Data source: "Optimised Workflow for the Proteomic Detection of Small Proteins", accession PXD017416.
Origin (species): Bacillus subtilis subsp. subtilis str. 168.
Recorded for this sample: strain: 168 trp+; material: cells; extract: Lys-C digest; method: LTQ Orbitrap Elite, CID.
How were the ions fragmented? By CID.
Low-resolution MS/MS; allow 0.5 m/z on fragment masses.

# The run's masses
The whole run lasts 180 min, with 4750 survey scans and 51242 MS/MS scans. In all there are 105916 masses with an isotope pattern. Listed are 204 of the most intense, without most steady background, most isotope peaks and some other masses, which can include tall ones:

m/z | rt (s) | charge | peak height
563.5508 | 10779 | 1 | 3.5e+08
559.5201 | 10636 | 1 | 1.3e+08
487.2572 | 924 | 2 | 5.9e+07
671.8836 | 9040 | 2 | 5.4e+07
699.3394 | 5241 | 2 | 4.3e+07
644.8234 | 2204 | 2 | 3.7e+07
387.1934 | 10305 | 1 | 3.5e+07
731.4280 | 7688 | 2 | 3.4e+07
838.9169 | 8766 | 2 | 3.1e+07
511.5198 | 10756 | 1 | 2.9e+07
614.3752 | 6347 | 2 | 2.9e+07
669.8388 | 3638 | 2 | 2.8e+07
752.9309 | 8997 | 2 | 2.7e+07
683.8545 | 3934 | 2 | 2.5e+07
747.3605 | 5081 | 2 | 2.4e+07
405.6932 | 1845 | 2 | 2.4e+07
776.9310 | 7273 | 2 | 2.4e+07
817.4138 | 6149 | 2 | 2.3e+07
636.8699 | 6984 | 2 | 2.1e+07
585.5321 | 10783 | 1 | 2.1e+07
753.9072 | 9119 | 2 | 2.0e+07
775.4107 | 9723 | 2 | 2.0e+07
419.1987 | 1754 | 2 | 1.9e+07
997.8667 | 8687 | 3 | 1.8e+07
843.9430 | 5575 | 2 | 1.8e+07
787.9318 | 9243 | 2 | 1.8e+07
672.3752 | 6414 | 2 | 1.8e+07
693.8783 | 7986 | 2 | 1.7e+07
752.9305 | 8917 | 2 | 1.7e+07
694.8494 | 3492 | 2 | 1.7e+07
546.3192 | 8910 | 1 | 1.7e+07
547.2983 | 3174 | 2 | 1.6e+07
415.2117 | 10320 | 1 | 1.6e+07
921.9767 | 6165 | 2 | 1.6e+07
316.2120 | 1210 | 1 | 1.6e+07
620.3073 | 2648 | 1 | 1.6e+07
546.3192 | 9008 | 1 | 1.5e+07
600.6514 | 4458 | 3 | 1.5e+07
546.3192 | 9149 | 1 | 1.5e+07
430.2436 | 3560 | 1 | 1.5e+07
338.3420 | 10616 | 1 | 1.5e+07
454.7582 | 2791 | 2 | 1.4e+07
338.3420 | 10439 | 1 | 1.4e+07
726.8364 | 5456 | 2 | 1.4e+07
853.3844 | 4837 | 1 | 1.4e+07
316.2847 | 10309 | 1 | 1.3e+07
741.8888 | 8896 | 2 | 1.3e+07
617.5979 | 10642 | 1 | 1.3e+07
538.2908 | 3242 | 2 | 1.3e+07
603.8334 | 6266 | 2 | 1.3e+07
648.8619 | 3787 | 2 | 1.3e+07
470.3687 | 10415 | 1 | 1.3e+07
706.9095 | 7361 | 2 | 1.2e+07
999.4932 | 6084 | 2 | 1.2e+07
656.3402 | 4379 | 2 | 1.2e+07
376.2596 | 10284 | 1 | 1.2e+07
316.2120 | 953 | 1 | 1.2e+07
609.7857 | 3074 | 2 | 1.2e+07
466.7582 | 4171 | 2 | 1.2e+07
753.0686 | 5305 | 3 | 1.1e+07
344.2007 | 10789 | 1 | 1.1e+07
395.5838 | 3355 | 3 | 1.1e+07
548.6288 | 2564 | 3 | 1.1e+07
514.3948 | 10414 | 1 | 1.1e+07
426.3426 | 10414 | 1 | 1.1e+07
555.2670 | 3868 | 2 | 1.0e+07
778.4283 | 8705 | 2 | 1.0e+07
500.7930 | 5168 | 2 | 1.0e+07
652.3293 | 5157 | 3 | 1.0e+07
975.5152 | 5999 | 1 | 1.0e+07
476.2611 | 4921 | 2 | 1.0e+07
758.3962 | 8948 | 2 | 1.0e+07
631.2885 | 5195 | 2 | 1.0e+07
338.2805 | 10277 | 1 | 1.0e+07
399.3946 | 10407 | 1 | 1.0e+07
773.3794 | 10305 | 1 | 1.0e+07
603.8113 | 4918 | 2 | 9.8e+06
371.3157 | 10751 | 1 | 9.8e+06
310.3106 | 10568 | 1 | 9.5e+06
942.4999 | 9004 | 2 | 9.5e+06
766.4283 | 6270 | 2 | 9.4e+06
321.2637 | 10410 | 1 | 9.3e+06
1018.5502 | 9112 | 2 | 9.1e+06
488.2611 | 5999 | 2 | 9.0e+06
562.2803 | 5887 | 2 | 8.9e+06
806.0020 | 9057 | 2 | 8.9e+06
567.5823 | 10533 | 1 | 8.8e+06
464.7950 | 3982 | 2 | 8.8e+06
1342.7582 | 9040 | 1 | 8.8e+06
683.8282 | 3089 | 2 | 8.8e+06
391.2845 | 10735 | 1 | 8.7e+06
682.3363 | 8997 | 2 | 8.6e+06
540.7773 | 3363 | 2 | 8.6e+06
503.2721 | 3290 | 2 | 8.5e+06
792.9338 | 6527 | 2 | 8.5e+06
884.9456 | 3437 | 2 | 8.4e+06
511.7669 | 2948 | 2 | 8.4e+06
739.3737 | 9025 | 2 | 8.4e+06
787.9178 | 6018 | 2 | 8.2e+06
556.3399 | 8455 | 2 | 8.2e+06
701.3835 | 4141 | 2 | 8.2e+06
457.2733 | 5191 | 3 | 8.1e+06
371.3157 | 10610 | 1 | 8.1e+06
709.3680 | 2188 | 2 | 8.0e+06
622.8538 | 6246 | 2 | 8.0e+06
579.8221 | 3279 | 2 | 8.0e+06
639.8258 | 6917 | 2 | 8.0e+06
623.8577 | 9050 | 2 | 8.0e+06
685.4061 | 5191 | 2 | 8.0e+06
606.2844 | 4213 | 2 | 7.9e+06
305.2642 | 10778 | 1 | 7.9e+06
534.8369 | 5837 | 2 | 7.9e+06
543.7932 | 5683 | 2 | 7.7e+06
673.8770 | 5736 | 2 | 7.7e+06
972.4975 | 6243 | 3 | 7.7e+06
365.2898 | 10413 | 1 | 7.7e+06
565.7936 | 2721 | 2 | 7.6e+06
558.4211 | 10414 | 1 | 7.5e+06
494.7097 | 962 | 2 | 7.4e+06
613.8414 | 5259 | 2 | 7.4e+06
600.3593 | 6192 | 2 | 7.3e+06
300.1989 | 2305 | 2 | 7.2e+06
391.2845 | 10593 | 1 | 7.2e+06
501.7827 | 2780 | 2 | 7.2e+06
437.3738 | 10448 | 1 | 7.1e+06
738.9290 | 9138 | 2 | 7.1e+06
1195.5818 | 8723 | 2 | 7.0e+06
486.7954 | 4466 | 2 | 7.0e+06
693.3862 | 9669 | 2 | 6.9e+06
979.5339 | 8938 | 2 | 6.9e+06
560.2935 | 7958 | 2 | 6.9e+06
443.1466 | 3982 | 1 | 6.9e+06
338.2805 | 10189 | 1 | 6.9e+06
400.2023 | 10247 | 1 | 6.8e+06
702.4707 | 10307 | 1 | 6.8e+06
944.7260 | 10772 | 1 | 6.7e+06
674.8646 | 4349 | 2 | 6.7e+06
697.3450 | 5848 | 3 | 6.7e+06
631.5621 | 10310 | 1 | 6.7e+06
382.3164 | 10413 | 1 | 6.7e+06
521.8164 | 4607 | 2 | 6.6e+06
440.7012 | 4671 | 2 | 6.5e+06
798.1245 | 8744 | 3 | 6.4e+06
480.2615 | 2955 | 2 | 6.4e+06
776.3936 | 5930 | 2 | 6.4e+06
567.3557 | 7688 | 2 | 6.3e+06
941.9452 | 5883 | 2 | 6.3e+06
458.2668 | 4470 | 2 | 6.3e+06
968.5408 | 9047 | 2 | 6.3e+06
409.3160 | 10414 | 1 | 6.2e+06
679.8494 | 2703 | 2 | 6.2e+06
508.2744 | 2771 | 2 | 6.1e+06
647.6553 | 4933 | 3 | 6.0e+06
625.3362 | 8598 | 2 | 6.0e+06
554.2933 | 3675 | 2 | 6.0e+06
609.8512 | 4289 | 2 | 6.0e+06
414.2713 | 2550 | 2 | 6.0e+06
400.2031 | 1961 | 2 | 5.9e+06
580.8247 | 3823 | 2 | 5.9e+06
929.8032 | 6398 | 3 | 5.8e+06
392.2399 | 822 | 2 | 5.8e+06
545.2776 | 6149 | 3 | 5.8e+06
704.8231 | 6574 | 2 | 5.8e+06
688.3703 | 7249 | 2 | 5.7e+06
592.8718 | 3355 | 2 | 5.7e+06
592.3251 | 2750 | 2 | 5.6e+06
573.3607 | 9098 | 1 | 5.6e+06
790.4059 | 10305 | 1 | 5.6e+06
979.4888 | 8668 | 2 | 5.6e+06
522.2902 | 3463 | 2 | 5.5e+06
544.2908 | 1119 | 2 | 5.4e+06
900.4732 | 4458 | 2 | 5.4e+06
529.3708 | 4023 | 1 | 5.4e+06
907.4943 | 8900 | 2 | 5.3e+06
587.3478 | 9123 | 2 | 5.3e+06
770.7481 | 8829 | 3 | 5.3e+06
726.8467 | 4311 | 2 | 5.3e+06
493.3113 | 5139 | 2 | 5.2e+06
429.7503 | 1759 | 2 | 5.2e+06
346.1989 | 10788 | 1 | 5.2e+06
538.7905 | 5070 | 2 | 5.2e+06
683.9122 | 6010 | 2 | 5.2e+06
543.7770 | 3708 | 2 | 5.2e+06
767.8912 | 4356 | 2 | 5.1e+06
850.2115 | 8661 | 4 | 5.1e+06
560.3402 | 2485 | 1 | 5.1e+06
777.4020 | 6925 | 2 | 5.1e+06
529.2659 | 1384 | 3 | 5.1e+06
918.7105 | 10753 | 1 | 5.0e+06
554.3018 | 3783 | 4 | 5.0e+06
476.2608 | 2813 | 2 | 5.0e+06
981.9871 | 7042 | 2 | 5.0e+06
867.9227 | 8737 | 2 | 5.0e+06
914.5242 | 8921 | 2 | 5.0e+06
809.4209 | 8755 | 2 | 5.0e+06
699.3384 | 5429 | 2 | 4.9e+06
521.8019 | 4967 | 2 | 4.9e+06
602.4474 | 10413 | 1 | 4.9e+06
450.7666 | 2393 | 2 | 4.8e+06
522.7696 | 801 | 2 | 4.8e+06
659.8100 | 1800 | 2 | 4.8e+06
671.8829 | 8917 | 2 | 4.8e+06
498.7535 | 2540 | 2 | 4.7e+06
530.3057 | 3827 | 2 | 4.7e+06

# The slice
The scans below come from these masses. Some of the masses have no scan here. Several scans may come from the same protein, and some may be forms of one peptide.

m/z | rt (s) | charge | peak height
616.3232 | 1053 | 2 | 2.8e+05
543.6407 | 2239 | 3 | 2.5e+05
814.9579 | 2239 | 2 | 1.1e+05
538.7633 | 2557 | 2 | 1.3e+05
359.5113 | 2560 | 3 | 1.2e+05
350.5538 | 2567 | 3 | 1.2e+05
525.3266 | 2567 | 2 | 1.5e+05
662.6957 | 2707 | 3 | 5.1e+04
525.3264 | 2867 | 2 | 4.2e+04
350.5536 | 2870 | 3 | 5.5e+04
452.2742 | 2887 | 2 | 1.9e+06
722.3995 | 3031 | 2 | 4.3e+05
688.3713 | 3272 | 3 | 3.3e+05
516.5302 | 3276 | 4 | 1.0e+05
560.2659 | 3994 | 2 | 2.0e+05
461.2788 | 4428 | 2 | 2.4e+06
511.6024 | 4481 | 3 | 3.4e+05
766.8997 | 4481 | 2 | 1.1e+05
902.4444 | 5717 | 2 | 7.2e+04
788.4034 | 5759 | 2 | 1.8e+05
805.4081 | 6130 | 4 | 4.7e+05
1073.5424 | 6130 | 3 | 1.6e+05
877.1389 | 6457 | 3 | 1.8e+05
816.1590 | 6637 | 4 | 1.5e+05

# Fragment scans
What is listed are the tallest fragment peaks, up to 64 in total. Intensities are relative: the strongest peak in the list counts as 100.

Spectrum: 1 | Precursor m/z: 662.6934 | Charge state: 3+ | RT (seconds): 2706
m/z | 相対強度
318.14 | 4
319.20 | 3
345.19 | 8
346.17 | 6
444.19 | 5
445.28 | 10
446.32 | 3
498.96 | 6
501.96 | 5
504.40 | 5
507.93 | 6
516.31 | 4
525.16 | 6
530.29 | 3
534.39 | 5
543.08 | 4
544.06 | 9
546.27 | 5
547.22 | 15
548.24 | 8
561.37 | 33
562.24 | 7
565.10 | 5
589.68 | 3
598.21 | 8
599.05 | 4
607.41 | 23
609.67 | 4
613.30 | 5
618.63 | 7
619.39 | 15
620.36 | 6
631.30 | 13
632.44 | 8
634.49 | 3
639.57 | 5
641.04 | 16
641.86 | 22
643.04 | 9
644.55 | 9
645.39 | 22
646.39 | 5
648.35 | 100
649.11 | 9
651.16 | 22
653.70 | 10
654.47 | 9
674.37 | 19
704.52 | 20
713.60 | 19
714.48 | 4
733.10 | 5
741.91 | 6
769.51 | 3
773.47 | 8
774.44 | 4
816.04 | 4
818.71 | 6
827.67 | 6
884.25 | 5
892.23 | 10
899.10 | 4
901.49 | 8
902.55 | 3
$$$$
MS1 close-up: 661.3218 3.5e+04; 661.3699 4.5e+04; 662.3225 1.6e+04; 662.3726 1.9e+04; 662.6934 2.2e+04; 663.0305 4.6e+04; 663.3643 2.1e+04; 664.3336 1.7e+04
Suggested sequence: GGQLVRSAGTSAQVLGK[Carbamyl]EGK (strong)
From: Large ribosomal subunit protein uL2 (rplB, P42919)
Assignments: y4 at 504.40, y10^2 at 530.29, y5 at 561.37, y5 M+1 at 562.24, b13^2 at 607.41, y6 at 674.37, b15-H2O^2 at 704.52, b15^2 at 713.60, b16^2 at 741.91, b8 at 769.51, y7 at 773.47, y7 M+1 at 774.44, y16^2 at 816.04, b18^2 at 892.23, y8 at 901.49, y8 M+1 at 902.55

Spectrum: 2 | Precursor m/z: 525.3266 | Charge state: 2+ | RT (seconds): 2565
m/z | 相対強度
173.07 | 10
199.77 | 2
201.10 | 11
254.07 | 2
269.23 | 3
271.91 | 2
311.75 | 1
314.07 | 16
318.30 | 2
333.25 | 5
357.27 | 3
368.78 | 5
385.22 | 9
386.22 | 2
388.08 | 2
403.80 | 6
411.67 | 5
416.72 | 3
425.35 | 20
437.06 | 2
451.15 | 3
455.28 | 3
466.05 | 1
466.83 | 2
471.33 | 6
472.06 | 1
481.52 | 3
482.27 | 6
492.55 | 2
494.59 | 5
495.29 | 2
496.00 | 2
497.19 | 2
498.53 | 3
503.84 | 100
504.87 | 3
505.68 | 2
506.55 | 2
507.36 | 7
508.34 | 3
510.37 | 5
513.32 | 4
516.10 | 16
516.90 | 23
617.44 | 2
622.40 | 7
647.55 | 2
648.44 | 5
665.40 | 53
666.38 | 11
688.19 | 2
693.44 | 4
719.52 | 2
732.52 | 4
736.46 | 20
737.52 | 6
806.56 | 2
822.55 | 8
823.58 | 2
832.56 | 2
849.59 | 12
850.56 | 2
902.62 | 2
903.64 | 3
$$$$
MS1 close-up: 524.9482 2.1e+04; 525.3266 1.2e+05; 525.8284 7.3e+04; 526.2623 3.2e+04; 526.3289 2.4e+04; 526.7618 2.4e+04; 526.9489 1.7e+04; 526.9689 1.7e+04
Suggested sequence: SLLAPLHK[Carbamyl]K (strong)
From: Large ribosomal subunit protein uL2 (rplB, P42919)
Assignments: a2 at 173.07, b2 at 201.10, b3 at 314.07, y2 at 318.30, y5^2 at 333.25, a4 at 357.27, y6^2 at 368.78, b4 at 385.22, b4 M+1 at 386.22, y7^2 at 425.35, y3 at 455.28, b5 at 482.27, precursor-H2O^2 at 516.10, y5-NH3 at 648.44, y5 at 665.40, y5 M+1 at 666.38, b7 at 732.52, y6 at 736.46, y6 M+1 at 737.52, y7-NH3 at 832.56, y7 at 849.59, y7 M+1 at 850.56, b8 at 903.64

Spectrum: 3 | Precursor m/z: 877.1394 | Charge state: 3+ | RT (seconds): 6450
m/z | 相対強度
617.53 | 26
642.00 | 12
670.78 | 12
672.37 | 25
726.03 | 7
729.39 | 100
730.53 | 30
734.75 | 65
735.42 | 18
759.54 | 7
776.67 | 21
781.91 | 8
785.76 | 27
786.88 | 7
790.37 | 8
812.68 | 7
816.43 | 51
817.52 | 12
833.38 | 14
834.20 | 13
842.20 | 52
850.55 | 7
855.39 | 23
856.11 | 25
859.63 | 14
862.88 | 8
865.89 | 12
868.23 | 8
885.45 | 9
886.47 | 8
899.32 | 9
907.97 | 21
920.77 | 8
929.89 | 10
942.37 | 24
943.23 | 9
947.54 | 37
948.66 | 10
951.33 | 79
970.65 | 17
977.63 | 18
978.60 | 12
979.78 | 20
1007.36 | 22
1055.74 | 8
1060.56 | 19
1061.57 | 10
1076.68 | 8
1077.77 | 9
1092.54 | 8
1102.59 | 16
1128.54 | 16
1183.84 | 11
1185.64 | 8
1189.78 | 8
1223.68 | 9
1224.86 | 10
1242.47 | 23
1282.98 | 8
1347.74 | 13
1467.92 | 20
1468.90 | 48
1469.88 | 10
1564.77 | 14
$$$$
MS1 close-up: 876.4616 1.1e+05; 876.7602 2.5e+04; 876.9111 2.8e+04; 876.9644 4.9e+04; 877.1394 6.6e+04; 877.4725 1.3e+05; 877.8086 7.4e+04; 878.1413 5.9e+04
Suggested sequence: RYILAPK[Carbamyl]GIQVGTEIMSGPEADIK (strong)
From: Large ribosomal subunit protein uL2 (rplB, P42919)
Assignments: b5 at 617.53, b11^2 at 642.00, y6 at 672.37, y7 at 729.39, y7 M+1 at 730.53, b14-H2O^2 at 776.67, b14^2 at 785.76, y8 at 816.43, y8 M+1 at 817.52, b15^2 at 842.20, b7 at 885.45, y9 at 947.54, y9 M+1 at 948.66, b17^2 at 951.33, b18-H2O^2 at 970.65, b18^2 at 979.78, y19^2 at 1007.36, b9 at 1055.74, y10 at 1060.56, y10 M+1 at 1061.57, b20^2 at 1092.54, b10 at 1183.84, b22^2 at 1185.64, b23^2 at 1242.47, y13 at 1347.74

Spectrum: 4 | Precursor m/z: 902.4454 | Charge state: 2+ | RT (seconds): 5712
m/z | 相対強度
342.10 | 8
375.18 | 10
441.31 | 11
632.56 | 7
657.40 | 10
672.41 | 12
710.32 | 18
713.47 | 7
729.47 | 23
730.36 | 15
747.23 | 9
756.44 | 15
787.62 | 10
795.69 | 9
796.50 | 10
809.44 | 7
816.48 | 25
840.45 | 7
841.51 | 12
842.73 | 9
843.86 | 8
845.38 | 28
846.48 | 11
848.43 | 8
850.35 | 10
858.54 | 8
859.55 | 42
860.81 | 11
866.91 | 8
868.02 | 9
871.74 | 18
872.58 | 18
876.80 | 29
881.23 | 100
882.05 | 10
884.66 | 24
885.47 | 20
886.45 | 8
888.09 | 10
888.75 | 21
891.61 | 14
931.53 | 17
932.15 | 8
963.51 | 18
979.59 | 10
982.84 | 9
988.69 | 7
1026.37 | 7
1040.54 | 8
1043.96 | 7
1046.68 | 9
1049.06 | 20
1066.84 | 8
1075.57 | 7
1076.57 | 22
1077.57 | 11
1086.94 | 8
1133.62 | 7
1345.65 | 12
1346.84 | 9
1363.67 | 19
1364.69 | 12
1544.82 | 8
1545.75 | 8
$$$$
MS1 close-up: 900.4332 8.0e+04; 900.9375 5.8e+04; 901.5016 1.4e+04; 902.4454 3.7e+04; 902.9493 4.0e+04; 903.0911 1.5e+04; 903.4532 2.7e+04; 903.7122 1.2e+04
Relative to scan 3, this peptide measures about 825.52 Da lighter. The peaks in common include that scan's y6, y7 and y8.
Suggested sequence: [Carbamyl]-GIQVGTEIM[Oxidation]SGPEADIK (strong)
From: Large ribosomal subunit protein uL2 (rplB, P42919)
Assignments: b3 at 342.10, y3 at 375.18, b4 at 441.31, y6 at 672.41, b7-H2O at 710.32, y7 at 729.47, y8 at 816.48, b8 at 841.51, y9 at 963.51, b9 at 988.69, b10 at 1075.57, y10 at 1076.57, y10 M+1 at 1077.57, y13-H2O at 1345.65, y13-H2O M+1 at 1346.84, y13 at 1363.67, y13 M+1 at 1364.69, b15 at 1544.82, b15 M+1 at 1545.75

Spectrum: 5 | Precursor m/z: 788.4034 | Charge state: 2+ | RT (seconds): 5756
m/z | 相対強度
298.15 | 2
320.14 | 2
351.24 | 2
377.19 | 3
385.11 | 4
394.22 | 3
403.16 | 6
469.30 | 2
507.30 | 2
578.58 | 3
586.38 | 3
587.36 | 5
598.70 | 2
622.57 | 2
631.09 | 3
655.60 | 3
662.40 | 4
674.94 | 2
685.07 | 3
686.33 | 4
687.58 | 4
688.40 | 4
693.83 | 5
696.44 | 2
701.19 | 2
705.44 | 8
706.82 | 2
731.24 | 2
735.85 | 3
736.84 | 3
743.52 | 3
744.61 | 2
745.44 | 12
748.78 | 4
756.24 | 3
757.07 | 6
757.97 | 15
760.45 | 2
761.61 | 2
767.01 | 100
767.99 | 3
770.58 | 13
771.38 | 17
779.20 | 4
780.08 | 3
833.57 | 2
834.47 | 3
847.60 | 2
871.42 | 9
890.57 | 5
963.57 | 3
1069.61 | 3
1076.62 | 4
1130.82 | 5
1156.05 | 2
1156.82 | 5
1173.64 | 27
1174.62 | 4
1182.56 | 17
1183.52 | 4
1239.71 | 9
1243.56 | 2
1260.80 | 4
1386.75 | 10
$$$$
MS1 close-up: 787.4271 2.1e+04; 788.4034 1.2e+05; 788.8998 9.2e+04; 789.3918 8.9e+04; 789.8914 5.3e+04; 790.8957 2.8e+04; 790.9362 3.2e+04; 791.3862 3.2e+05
Suggested sequence: no confident match

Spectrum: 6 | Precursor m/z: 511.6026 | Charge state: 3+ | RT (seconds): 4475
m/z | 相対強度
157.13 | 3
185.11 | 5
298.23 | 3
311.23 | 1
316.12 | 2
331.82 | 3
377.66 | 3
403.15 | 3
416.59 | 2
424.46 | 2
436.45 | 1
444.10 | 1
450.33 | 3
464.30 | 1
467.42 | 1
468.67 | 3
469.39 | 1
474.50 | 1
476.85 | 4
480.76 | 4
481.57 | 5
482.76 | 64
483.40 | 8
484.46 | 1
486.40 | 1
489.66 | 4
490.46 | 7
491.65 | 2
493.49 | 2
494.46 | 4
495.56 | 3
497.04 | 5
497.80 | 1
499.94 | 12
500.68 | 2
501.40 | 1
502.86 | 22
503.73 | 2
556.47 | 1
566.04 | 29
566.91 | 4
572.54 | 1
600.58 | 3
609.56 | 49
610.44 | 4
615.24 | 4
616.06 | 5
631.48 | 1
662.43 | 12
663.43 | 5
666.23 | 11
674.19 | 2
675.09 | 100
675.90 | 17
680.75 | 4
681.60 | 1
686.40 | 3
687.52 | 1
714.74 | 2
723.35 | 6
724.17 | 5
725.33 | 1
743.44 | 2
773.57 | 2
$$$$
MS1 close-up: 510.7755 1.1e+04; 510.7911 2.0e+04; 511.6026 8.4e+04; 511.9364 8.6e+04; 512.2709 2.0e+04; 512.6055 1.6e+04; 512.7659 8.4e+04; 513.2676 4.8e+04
Suggested sequence: SPMSPWGKPTLGFK (very strong)
From: Large ribosomal subunit protein uL2 (rplB, P42919)
Assignments: a2 at 157.13, b2 at 185.11, b3-H2O at 298.23, b4 at 403.15, y13^3 at 482.76, b5 at 499.94, y10^2 at 566.04, y11^2 at 609.56, y6 at 662.43, y6 M+1 at 663.43, y12-H2O^2 or y12-NH3^2 at 666.23, y12^2 at 675.09, b6 at 686.40, b6 M+1 at 687.52, b7 at 743.44

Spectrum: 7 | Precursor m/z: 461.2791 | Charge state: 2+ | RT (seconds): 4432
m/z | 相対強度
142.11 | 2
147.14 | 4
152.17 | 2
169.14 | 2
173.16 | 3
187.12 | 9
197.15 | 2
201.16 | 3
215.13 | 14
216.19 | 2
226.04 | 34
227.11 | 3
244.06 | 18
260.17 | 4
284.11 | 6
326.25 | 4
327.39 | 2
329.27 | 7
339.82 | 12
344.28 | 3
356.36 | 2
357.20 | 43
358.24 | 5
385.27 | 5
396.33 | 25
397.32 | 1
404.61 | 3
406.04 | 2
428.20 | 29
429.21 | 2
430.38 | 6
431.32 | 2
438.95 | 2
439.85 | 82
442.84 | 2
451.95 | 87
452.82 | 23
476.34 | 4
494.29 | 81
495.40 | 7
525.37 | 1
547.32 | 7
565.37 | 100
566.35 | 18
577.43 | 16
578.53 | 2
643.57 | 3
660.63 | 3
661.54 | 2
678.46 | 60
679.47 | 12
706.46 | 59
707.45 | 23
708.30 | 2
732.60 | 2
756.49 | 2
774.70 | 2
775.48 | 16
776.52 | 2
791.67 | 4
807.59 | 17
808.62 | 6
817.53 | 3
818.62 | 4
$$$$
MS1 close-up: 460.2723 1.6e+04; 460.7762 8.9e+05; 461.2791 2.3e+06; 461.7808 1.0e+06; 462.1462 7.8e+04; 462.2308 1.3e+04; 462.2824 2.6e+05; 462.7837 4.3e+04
Suggested sequence: [Carbamyl]-SLLAPLHK (strong)
From: Large ribosomal subunit protein uL2 (rplB, P42919)
Assignments: y1 at 147.14, b2-H2O at 226.04, b2 at 244.06, y2 at 284.11, a3 at 329.27, y6^2 at 339.82, b3 at 357.20, b3 M+1 at 358.24, y7^2 at 396.33, b4 at 428.20, b4 M+1 at 429.21, precursor-H2O^2 at 451.95, y4 at 494.29, y4 M+1 at 495.40, y5-H2O at 547.32, y5 at 565.37, y5 M+1 at 566.35, y6 at 678.46, y6 M+1 at 679.47, b7 at 775.48, b7 M+1 at 776.52

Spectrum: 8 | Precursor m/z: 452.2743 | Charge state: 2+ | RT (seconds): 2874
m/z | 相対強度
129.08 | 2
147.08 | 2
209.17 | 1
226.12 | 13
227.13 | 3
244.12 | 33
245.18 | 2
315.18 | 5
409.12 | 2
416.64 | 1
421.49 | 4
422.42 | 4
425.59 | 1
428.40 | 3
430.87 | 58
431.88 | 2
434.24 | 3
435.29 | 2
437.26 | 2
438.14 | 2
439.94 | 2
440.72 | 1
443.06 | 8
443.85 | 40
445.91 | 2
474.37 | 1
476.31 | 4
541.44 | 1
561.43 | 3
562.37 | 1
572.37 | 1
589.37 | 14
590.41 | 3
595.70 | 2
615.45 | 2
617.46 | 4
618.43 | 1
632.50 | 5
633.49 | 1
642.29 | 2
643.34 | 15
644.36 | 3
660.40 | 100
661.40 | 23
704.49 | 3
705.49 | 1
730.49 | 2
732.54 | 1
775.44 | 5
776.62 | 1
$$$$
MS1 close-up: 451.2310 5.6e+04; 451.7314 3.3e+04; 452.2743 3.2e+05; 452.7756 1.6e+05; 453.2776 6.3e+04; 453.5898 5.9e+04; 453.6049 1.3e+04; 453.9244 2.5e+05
Suggested sequence: [Carbamyl]-RYILAPK (strong)
From: Large ribosomal subunit protein uL2 (rplB, P42919)
Assignments: y1 at 147.08, y2-H2O at 226.12, y2 at 244.12, y3 at 315.18, y4 at 428.40, precursor-H2O^2 at 443.06, b3 at 476.31, a4 at 561.43, b4 at 589.37, b4 M+1 at 590.41, a5 at 632.50, b5-NH3 at 643.34, b5-NH3 M+1 at 644.36, b5 at 660.40, b5 M+1 at 661.40, y6 at 704.49, y6 M+1 at 705.49

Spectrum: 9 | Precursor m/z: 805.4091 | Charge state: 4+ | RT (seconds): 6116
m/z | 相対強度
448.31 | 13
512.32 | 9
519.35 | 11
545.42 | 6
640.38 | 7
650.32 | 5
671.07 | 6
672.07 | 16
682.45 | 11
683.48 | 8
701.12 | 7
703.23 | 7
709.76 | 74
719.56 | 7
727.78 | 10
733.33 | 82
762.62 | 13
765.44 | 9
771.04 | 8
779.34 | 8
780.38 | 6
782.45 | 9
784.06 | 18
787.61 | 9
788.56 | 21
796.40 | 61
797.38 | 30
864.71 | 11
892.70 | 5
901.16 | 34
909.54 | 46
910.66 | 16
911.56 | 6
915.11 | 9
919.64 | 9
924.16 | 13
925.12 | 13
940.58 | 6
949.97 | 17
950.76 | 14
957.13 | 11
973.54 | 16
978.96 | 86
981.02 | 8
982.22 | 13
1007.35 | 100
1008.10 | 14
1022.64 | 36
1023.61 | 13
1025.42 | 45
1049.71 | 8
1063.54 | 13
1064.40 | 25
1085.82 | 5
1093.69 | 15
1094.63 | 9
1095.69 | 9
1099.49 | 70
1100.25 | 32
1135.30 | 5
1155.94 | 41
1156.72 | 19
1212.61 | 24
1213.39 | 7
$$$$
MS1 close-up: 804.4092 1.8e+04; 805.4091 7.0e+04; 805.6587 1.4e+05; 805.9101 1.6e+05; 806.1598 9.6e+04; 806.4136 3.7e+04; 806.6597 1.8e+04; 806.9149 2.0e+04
Suggested sequence: DGIPGRVATVEYDPNRSANIALINYADGEK (strong)
From: Large ribosomal subunit protein uL2 (rplB, P42919)
Assignments: y4 at 448.31, y5 at 519.35, b19^3 at 672.07, y6 at 682.45, b20^3 at 709.76, b21^3 at 733.33, b22^3 at 771.04, b15-H2O^2 at 784.06, y7 at 796.40, y7 M+1 at 797.38, b25^3 at 901.16, y8 at 909.54, y8 M+1 at 910.66, b18^2 at 949.97, y27^3 at 978.96, y18^2 at 981.02, b28^3 at 982.22, b19^2 at 1007.35, y9 at 1022.64, y9 M+1 at 1023.61, b20^2 at 1063.54, y10 at 1093.69, y10 M+1 at 1094.63, b11 at 1095.69, b21^2 at 1099.49, b22^2 at 1155.94, b23^2 at 1212.61

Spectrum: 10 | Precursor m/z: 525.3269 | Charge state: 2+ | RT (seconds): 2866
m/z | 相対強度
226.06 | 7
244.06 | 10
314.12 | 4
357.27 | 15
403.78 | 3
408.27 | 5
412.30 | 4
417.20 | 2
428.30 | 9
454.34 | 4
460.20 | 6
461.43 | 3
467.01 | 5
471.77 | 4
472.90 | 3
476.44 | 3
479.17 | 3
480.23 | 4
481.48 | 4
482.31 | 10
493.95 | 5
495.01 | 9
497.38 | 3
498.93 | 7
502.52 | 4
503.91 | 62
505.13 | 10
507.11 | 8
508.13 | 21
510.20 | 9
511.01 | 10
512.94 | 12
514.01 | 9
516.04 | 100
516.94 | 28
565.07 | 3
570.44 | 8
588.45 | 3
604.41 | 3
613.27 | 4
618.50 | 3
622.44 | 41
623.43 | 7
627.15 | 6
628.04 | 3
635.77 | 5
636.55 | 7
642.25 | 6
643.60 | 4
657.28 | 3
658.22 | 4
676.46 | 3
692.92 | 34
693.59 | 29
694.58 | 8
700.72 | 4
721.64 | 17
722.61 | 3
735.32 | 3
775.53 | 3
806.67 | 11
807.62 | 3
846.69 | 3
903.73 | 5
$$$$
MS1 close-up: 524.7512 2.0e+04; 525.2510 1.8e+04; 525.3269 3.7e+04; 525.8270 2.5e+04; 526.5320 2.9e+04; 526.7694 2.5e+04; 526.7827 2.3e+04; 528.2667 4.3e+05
Against scan 7, this peptide measures about 128.10 Da heavier. The peaks in common include scan 7's b2, b3, b4 and b7. Moved by the same mass: scan 7's y2 to 412.30 (y3 here), y4 to 622.44 (y5 here), y5 to 693.59 (y6 here), y6 to 806.67 (y7 here).
Suggested sequence: [Carbamyl]-SLLAPLHKK (strong)
From: Large ribosomal subunit protein uL2 (rplB, P42919)
Assignments: b2 at 244.06, b3 at 357.27, y3 at 412.30, b4 at 428.30, precursor-H2O^2 at 516.04, y5 at 622.44, y5 M+1 at 623.43, y6-NH3 at 676.46, y6 at 693.59, y6 M+1 at 694.58, b7 at 775.53, y7 at 806.67, y7 M+1 at 807.62, b8 at 903.73

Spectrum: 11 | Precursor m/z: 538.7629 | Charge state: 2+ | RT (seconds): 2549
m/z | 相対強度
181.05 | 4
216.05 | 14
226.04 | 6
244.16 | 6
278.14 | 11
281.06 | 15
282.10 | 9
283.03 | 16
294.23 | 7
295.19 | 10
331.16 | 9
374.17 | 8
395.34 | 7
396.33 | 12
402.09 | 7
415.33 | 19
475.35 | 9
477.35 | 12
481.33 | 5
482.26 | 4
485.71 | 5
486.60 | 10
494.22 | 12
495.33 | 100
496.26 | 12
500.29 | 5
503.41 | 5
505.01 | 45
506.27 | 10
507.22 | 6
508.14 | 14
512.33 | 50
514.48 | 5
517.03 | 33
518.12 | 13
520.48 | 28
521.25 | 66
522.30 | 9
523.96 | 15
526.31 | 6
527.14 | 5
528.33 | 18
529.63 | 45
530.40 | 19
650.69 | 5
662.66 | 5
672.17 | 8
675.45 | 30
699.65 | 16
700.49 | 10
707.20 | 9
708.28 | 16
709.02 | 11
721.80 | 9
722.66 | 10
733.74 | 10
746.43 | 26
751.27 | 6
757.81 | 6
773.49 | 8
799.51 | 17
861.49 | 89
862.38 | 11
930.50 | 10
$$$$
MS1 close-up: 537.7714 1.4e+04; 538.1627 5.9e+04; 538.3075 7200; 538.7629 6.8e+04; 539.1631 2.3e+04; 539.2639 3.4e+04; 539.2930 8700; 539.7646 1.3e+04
Suggested sequence: SQDAFLHMK (very strong)
From: Quinol oxidase subunit 1 (qoxB, P34956)
Assignments: b2 at 216.05, y2 at 278.14, b3 at 331.16, b4 at 402.09, y3 at 415.33, y8^2 at 495.33, y4 at 528.33, precursor-H2O^2 at 529.63, y5 at 675.45, y6 at 746.43, b7 at 799.51, y7 at 861.49, y7 M+1 at 862.38, b8 at 930.50

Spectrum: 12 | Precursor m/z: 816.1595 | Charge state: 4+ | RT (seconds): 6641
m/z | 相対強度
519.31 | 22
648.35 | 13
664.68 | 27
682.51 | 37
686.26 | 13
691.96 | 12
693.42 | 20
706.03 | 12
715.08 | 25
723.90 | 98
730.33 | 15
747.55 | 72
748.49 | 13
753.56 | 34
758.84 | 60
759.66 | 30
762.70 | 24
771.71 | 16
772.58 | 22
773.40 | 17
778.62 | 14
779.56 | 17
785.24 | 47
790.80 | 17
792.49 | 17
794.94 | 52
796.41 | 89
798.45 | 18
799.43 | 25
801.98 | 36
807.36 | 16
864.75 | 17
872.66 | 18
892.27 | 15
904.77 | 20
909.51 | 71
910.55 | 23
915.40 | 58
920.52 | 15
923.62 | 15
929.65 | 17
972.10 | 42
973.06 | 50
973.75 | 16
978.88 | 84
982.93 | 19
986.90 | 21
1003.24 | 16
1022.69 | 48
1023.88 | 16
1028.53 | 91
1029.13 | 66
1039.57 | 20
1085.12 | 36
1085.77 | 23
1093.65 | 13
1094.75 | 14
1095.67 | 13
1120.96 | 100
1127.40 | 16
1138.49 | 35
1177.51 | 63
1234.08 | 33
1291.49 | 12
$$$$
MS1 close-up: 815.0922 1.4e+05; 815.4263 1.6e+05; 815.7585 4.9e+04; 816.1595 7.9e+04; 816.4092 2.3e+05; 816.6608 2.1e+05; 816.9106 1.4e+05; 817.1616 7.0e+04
Compared with scan 9, this peptide measures about 43.00 Da heavier. The peaks in common include that scan's y5, y6, y7, y8, y9, y10 and y27^3. Moved by the same mass, divided by the ion's charge: that scan's b11 to 1138.49, b19^2 to 1028.53, b20^2 to 1085.12, b20^3 to 723.90, b21^2 to 1120.96.
Suggested sequence: [Carbamyl]-DGIPGRVATVEYDPNRSANIALINYADGEK (weak)
From: Large ribosomal subunit protein uL2 (rplB, P42919), if the peptide is right
Assignments: y5 at 519.31, y6 at 682.51, b20^3 at 723.90, b21^3 at 747.55, b8-NH3 at 792.49, y7 at 796.41, y8 at 909.51, b25^3 at 915.40, y17^2 at 923.62, y27^3 at 978.88, y9 at 1022.69, y9 M+1 at 1023.88, b19^2 at 1028.53, b20^2 at 1085.12, y10 at 1093.65, b21^2 at 1120.96, y20^2 at 1127.40, b11 at 1138.49, b22^2 at 1177.51, b23^2 at 1234.08

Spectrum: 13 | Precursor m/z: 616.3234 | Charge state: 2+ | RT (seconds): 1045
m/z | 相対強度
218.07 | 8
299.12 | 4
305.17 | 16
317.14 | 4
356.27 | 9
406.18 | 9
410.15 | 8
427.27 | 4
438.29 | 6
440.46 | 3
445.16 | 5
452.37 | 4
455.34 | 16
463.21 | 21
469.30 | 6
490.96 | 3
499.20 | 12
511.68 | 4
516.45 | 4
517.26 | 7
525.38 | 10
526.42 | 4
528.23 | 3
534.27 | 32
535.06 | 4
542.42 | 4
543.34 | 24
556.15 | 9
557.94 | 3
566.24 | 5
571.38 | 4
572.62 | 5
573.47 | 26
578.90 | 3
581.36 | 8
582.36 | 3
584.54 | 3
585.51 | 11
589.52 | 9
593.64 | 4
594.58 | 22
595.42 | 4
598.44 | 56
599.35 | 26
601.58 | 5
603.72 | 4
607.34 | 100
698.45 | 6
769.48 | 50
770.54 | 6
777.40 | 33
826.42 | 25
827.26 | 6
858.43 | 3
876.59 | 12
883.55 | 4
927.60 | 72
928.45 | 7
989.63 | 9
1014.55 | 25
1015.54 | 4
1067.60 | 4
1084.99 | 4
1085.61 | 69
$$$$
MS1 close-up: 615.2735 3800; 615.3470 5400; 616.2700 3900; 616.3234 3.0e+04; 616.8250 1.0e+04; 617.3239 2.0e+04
Suggested sequence: GGQLVRSAGTSAQ (very strong)
From: Large ribosomal subunit protein uL2 (rplB, P42919)
Assignments: y2 at 218.07, y3 at 305.17, b4 at 356.27, y4 at 406.18, a5 at 427.27, b5-NH3 at 438.29, y5-H2O at 445.16, b5 at 455.34, y5 at 463.21, y6-NH3 at 517.26, y6 at 534.27, b12^2 at 543.34, precursor-H2O^2 at 607.34, b7 at 698.45, b8 at 769.48, b8 M+1 at 770.54, y8 at 777.40, b9 at 826.42, b9 M+1 at 827.26, y9-H2O at 858.43, y9 at 876.59, b10 at 927.60, b10 M+1 at 928.45, y10 at 989.63, b11 at 1014.55, b11 M+1 at 1015.54, b12-H2O at 1067.60, b12 at 1085.61

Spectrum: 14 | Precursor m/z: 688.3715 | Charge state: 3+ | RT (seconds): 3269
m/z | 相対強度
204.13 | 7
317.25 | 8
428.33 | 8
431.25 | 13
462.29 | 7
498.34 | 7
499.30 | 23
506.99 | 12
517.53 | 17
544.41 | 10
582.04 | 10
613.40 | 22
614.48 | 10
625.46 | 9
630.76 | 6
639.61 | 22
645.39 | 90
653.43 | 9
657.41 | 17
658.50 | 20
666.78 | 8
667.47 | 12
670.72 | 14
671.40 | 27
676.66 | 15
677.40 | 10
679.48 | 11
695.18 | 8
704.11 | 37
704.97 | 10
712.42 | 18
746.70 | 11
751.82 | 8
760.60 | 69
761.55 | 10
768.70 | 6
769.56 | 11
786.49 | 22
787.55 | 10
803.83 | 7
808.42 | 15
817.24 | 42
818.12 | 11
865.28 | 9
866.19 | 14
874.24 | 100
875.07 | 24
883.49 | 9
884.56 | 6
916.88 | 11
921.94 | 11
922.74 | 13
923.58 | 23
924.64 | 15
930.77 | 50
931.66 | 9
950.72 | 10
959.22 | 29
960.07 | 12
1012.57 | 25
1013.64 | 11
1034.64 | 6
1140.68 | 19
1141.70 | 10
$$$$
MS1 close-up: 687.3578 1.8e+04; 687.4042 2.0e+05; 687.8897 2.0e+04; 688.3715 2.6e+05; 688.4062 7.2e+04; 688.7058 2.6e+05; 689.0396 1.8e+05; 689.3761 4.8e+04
Suggested sequence: RASIGQVGNEQHELINIGK (very strong)
From: Large ribosomal subunit protein uL2 (rplB, P42919)
Assignments: y2 at 204.13, y3 at 317.25, b4 at 428.33, y4 at 431.25, y8^2 at 462.29, b10^2 at 506.99, y9-H2O^2 at 517.53, y5 at 544.41, y10-H2O^2 at 582.04, b6 at 613.40, b6 M+1 at 614.48, y6 at 657.41, y12^2 at 676.66, b13^2 at 704.11, b7 at 712.42, b14^2 at 760.60, b8 at 769.56, y7 at 786.49, y7 M+1 at 787.55, b15^2 at 817.24, b16^2 at 874.24, b9 at 883.49, b9 M+1 at 884.56, y8 at 923.58, y8 M+1 at 924.64, b17^2 at 930.77, b18^2 at 959.22, b10 at 1012.57, b10 M+1 at 1013.64, y9-NH3 at 1034.64, b11 at 1140.68, b11 M+1 at 1141.70

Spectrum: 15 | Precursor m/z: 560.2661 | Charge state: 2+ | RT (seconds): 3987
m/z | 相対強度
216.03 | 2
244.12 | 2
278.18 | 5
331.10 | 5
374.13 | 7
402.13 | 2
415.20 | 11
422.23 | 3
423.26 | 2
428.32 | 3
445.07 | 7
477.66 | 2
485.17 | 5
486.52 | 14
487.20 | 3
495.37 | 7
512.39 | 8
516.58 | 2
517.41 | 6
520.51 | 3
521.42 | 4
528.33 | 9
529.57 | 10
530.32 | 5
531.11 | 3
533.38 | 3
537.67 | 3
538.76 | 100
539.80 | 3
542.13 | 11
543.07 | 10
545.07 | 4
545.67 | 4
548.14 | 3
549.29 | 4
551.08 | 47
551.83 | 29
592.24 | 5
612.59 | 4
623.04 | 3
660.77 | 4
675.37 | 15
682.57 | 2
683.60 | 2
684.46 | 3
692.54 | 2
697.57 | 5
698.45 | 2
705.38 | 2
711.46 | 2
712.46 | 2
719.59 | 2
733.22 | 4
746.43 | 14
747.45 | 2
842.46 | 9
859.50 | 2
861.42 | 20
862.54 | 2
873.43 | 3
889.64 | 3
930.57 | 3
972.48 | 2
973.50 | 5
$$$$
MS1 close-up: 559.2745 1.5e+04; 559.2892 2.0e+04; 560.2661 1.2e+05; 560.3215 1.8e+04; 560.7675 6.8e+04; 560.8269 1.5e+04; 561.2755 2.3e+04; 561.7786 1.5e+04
Compared with scan 11, the neutral mass is about 43.01 Da heavier. Recurring here: that scan's y2, y3, y4, y5, y6 and y7. Moved by the same mass: that scan's b3 to 374.13, b7 to 842.46, b8 to 973.50.
Suggested sequence: [Carbamyl]-SQDAFLHMK (strong)
From: Quinol oxidase subunit 1 (qoxB, P34956)
Assignments: y2 at 278.18, b3 at 374.13, y3 at 415.20, y4 at 528.33, precursor-H2O^2 at 551.08, b5 at 592.24, y5 at 675.37, b6 at 705.38, y6 at 746.43, y6 M+1 at 747.45, b7 at 842.46, y7 at 861.42, y7 M+1 at 862.54, y8-NH3 at 972.48, b8 at 973.50

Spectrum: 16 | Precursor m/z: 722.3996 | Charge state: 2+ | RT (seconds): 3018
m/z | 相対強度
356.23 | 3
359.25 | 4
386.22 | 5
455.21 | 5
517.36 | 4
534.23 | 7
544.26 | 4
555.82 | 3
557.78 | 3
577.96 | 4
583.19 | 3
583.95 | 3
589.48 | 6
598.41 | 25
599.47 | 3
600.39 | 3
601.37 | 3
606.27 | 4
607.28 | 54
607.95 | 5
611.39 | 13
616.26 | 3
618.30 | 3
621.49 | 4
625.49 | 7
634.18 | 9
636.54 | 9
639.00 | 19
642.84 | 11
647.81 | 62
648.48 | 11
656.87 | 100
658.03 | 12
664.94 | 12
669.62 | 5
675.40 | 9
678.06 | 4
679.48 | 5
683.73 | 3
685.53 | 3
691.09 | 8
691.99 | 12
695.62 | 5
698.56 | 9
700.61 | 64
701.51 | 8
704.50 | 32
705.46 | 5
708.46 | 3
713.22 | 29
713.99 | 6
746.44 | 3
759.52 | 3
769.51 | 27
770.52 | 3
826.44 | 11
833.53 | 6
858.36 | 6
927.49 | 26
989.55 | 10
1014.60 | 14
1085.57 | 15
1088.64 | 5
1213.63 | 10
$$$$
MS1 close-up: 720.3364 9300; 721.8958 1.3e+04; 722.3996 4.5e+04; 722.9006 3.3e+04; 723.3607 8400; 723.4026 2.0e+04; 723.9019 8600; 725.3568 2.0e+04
Compared with scan 13, the neutral mass is about 212.15 Da heavier. Recurring here: that scan's b4, b5, b7, b8, b9, b10, b11 and b12. Moved by the same mass: scan 13's y3 to 517.36 (y5 here), y4 to 618.30 (y6 here), y5 to 675.40 (y7 here), y6 to 746.44 (y8 here), y8 to 989.55 (y10 here).
Suggested sequence: GGQLVRSAGTSAQVL (very strong)
From: Large ribosomal subunit protein uL2 (rplB, P42919)
Assignments: b4 at 356.23, y3 at 359.25, b5 at 455.21, y5 at 517.36, b13^2 at 607.28, b6 at 611.39, y6 at 618.30, b14^2 at 656.87, y7 at 675.40, b7 at 698.56, precursor-H2O^2 at 713.22, y8 at 746.44, b8 at 769.51, b8 M+1 at 770.52, b9 at 826.44, y9 at 833.53, b10 at 927.49, y10 at 989.55, b11 at 1014.60, b12 at 1085.57, y11 at 1088.64, b13 at 1213.63

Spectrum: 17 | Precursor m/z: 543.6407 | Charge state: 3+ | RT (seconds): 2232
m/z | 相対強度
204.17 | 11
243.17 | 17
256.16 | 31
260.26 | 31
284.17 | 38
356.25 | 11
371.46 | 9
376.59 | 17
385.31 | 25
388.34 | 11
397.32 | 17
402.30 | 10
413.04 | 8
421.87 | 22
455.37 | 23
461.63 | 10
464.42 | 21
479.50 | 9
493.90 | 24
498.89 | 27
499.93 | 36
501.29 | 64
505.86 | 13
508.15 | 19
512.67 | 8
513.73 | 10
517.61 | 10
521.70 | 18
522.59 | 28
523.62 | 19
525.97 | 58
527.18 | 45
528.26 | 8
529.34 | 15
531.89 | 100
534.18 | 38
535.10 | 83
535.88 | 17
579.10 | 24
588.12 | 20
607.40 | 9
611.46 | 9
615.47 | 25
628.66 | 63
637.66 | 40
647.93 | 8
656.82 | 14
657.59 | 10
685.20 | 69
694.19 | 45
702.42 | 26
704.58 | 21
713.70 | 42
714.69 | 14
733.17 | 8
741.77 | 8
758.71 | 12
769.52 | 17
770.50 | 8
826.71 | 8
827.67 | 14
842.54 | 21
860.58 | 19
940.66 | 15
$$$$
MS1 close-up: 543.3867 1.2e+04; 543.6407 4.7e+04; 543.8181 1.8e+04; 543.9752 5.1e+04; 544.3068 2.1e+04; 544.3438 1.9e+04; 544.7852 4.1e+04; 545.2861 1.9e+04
Compared with scan 16, this peptide measures about 185.12 Da heavier. Shared peaks include that scan's b4, b5, b6, b8, b9, b13^2 and b14^2. Shifted by that mass: scan 16's y5 to 702.42 (y7 here), y7 to 860.58 (y9 here).
Suggested sequence: GGQLVRSAGTSAQVLGK (very strong)
From: Large ribosomal subunit protein uL2 (rplB, P42919)
Assignments: y2 at 204.17, b3 at 243.17, b4 at 356.25, b8^2 at 385.31, y8^2 at 402.30, b5 at 455.37, b10^2 at 464.42, b11^2 at 508.15, y12^2 at 588.12, b13^2 at 607.40, b6 at 611.46, y6 at 615.47, y13^2 at 637.66, b14^2 at 656.82, y14^2 at 694.19, y7 at 702.42, b15^2 at 713.70, b16-H2O^2 at 733.17, b8 at 769.52, b8 M+1 at 770.50, b9 at 826.71, y9 at 860.58

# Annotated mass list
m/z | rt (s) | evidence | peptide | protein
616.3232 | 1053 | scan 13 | GGQLVRSAGTSAQ | rplB
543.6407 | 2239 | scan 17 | GGQLVRSAGTSAQVLGK | rplB
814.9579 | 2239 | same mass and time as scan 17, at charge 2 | GGQLVRSAGTSAQVLGK | rplB
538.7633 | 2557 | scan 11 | SQDAFLHMK | qoxB
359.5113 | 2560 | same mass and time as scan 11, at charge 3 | SQDAFLHMK | qoxB
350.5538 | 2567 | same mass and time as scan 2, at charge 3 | SLLAPLHK[Carbamyl]K | rplB
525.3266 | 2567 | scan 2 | SLLAPLHK[Carbamyl]K | rplB
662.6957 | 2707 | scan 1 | GGQLVRSAGTSAQVLGK[Carbamyl]EGK | rplB
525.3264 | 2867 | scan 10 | [Carbamyl]-SLLAPLHKK | rplB
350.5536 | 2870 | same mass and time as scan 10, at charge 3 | [Carbamyl]-SLLAPLHKK | rplB
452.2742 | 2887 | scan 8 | [Carbamyl]-RYILAPK | rplB
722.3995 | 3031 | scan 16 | GGQLVRSAGTSAQVL | rplB
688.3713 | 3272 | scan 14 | RASIGQVGNEQHELINIGK | rplB
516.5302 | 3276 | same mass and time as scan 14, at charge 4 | RASIGQVGNEQHELINIGK | rplB
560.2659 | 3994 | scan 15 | [Carbamyl]-SQDAFLHMK | qoxB
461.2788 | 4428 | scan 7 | [Carbamyl]-SLLAPLHK | rplB
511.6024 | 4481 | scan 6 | SPMSPWGKPTLGFK | rplB
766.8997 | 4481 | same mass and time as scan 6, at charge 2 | SPMSPWGKPTLGFK | rplB
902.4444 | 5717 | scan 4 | [Carbamyl]-GIQVGTEIM[Oxidation]SGPEADIK | rplB
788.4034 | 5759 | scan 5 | unassigned | -
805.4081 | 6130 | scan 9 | DGIPGRVATVEYDPNRSANIALINYADGEK | rplB
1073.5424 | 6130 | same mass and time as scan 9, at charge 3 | DGIPGRVATVEYDPNRSANIALINYADGEK | rplB
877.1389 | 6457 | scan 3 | RYILAPK[Carbamyl]GIQVGTEIMSGPEADIK | rplB
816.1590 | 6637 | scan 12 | [Carbamyl]-DGIPGRVATVEYDPNRSANIALINYADGEK (uncertain) | rplB, if the peptide is right

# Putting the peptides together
- Scans 1, 2, 3, 4, 6, 7, 8, 9, 10, 13, 14, 16 and 17: 12 peptides of Large ribosomal subunit protein uL2 (rplB, P42919). These scans cover residues 32-40, 72-125, 151-170, 189-207 and 245-258 of its 277 residues. Scan 12 may belong here too.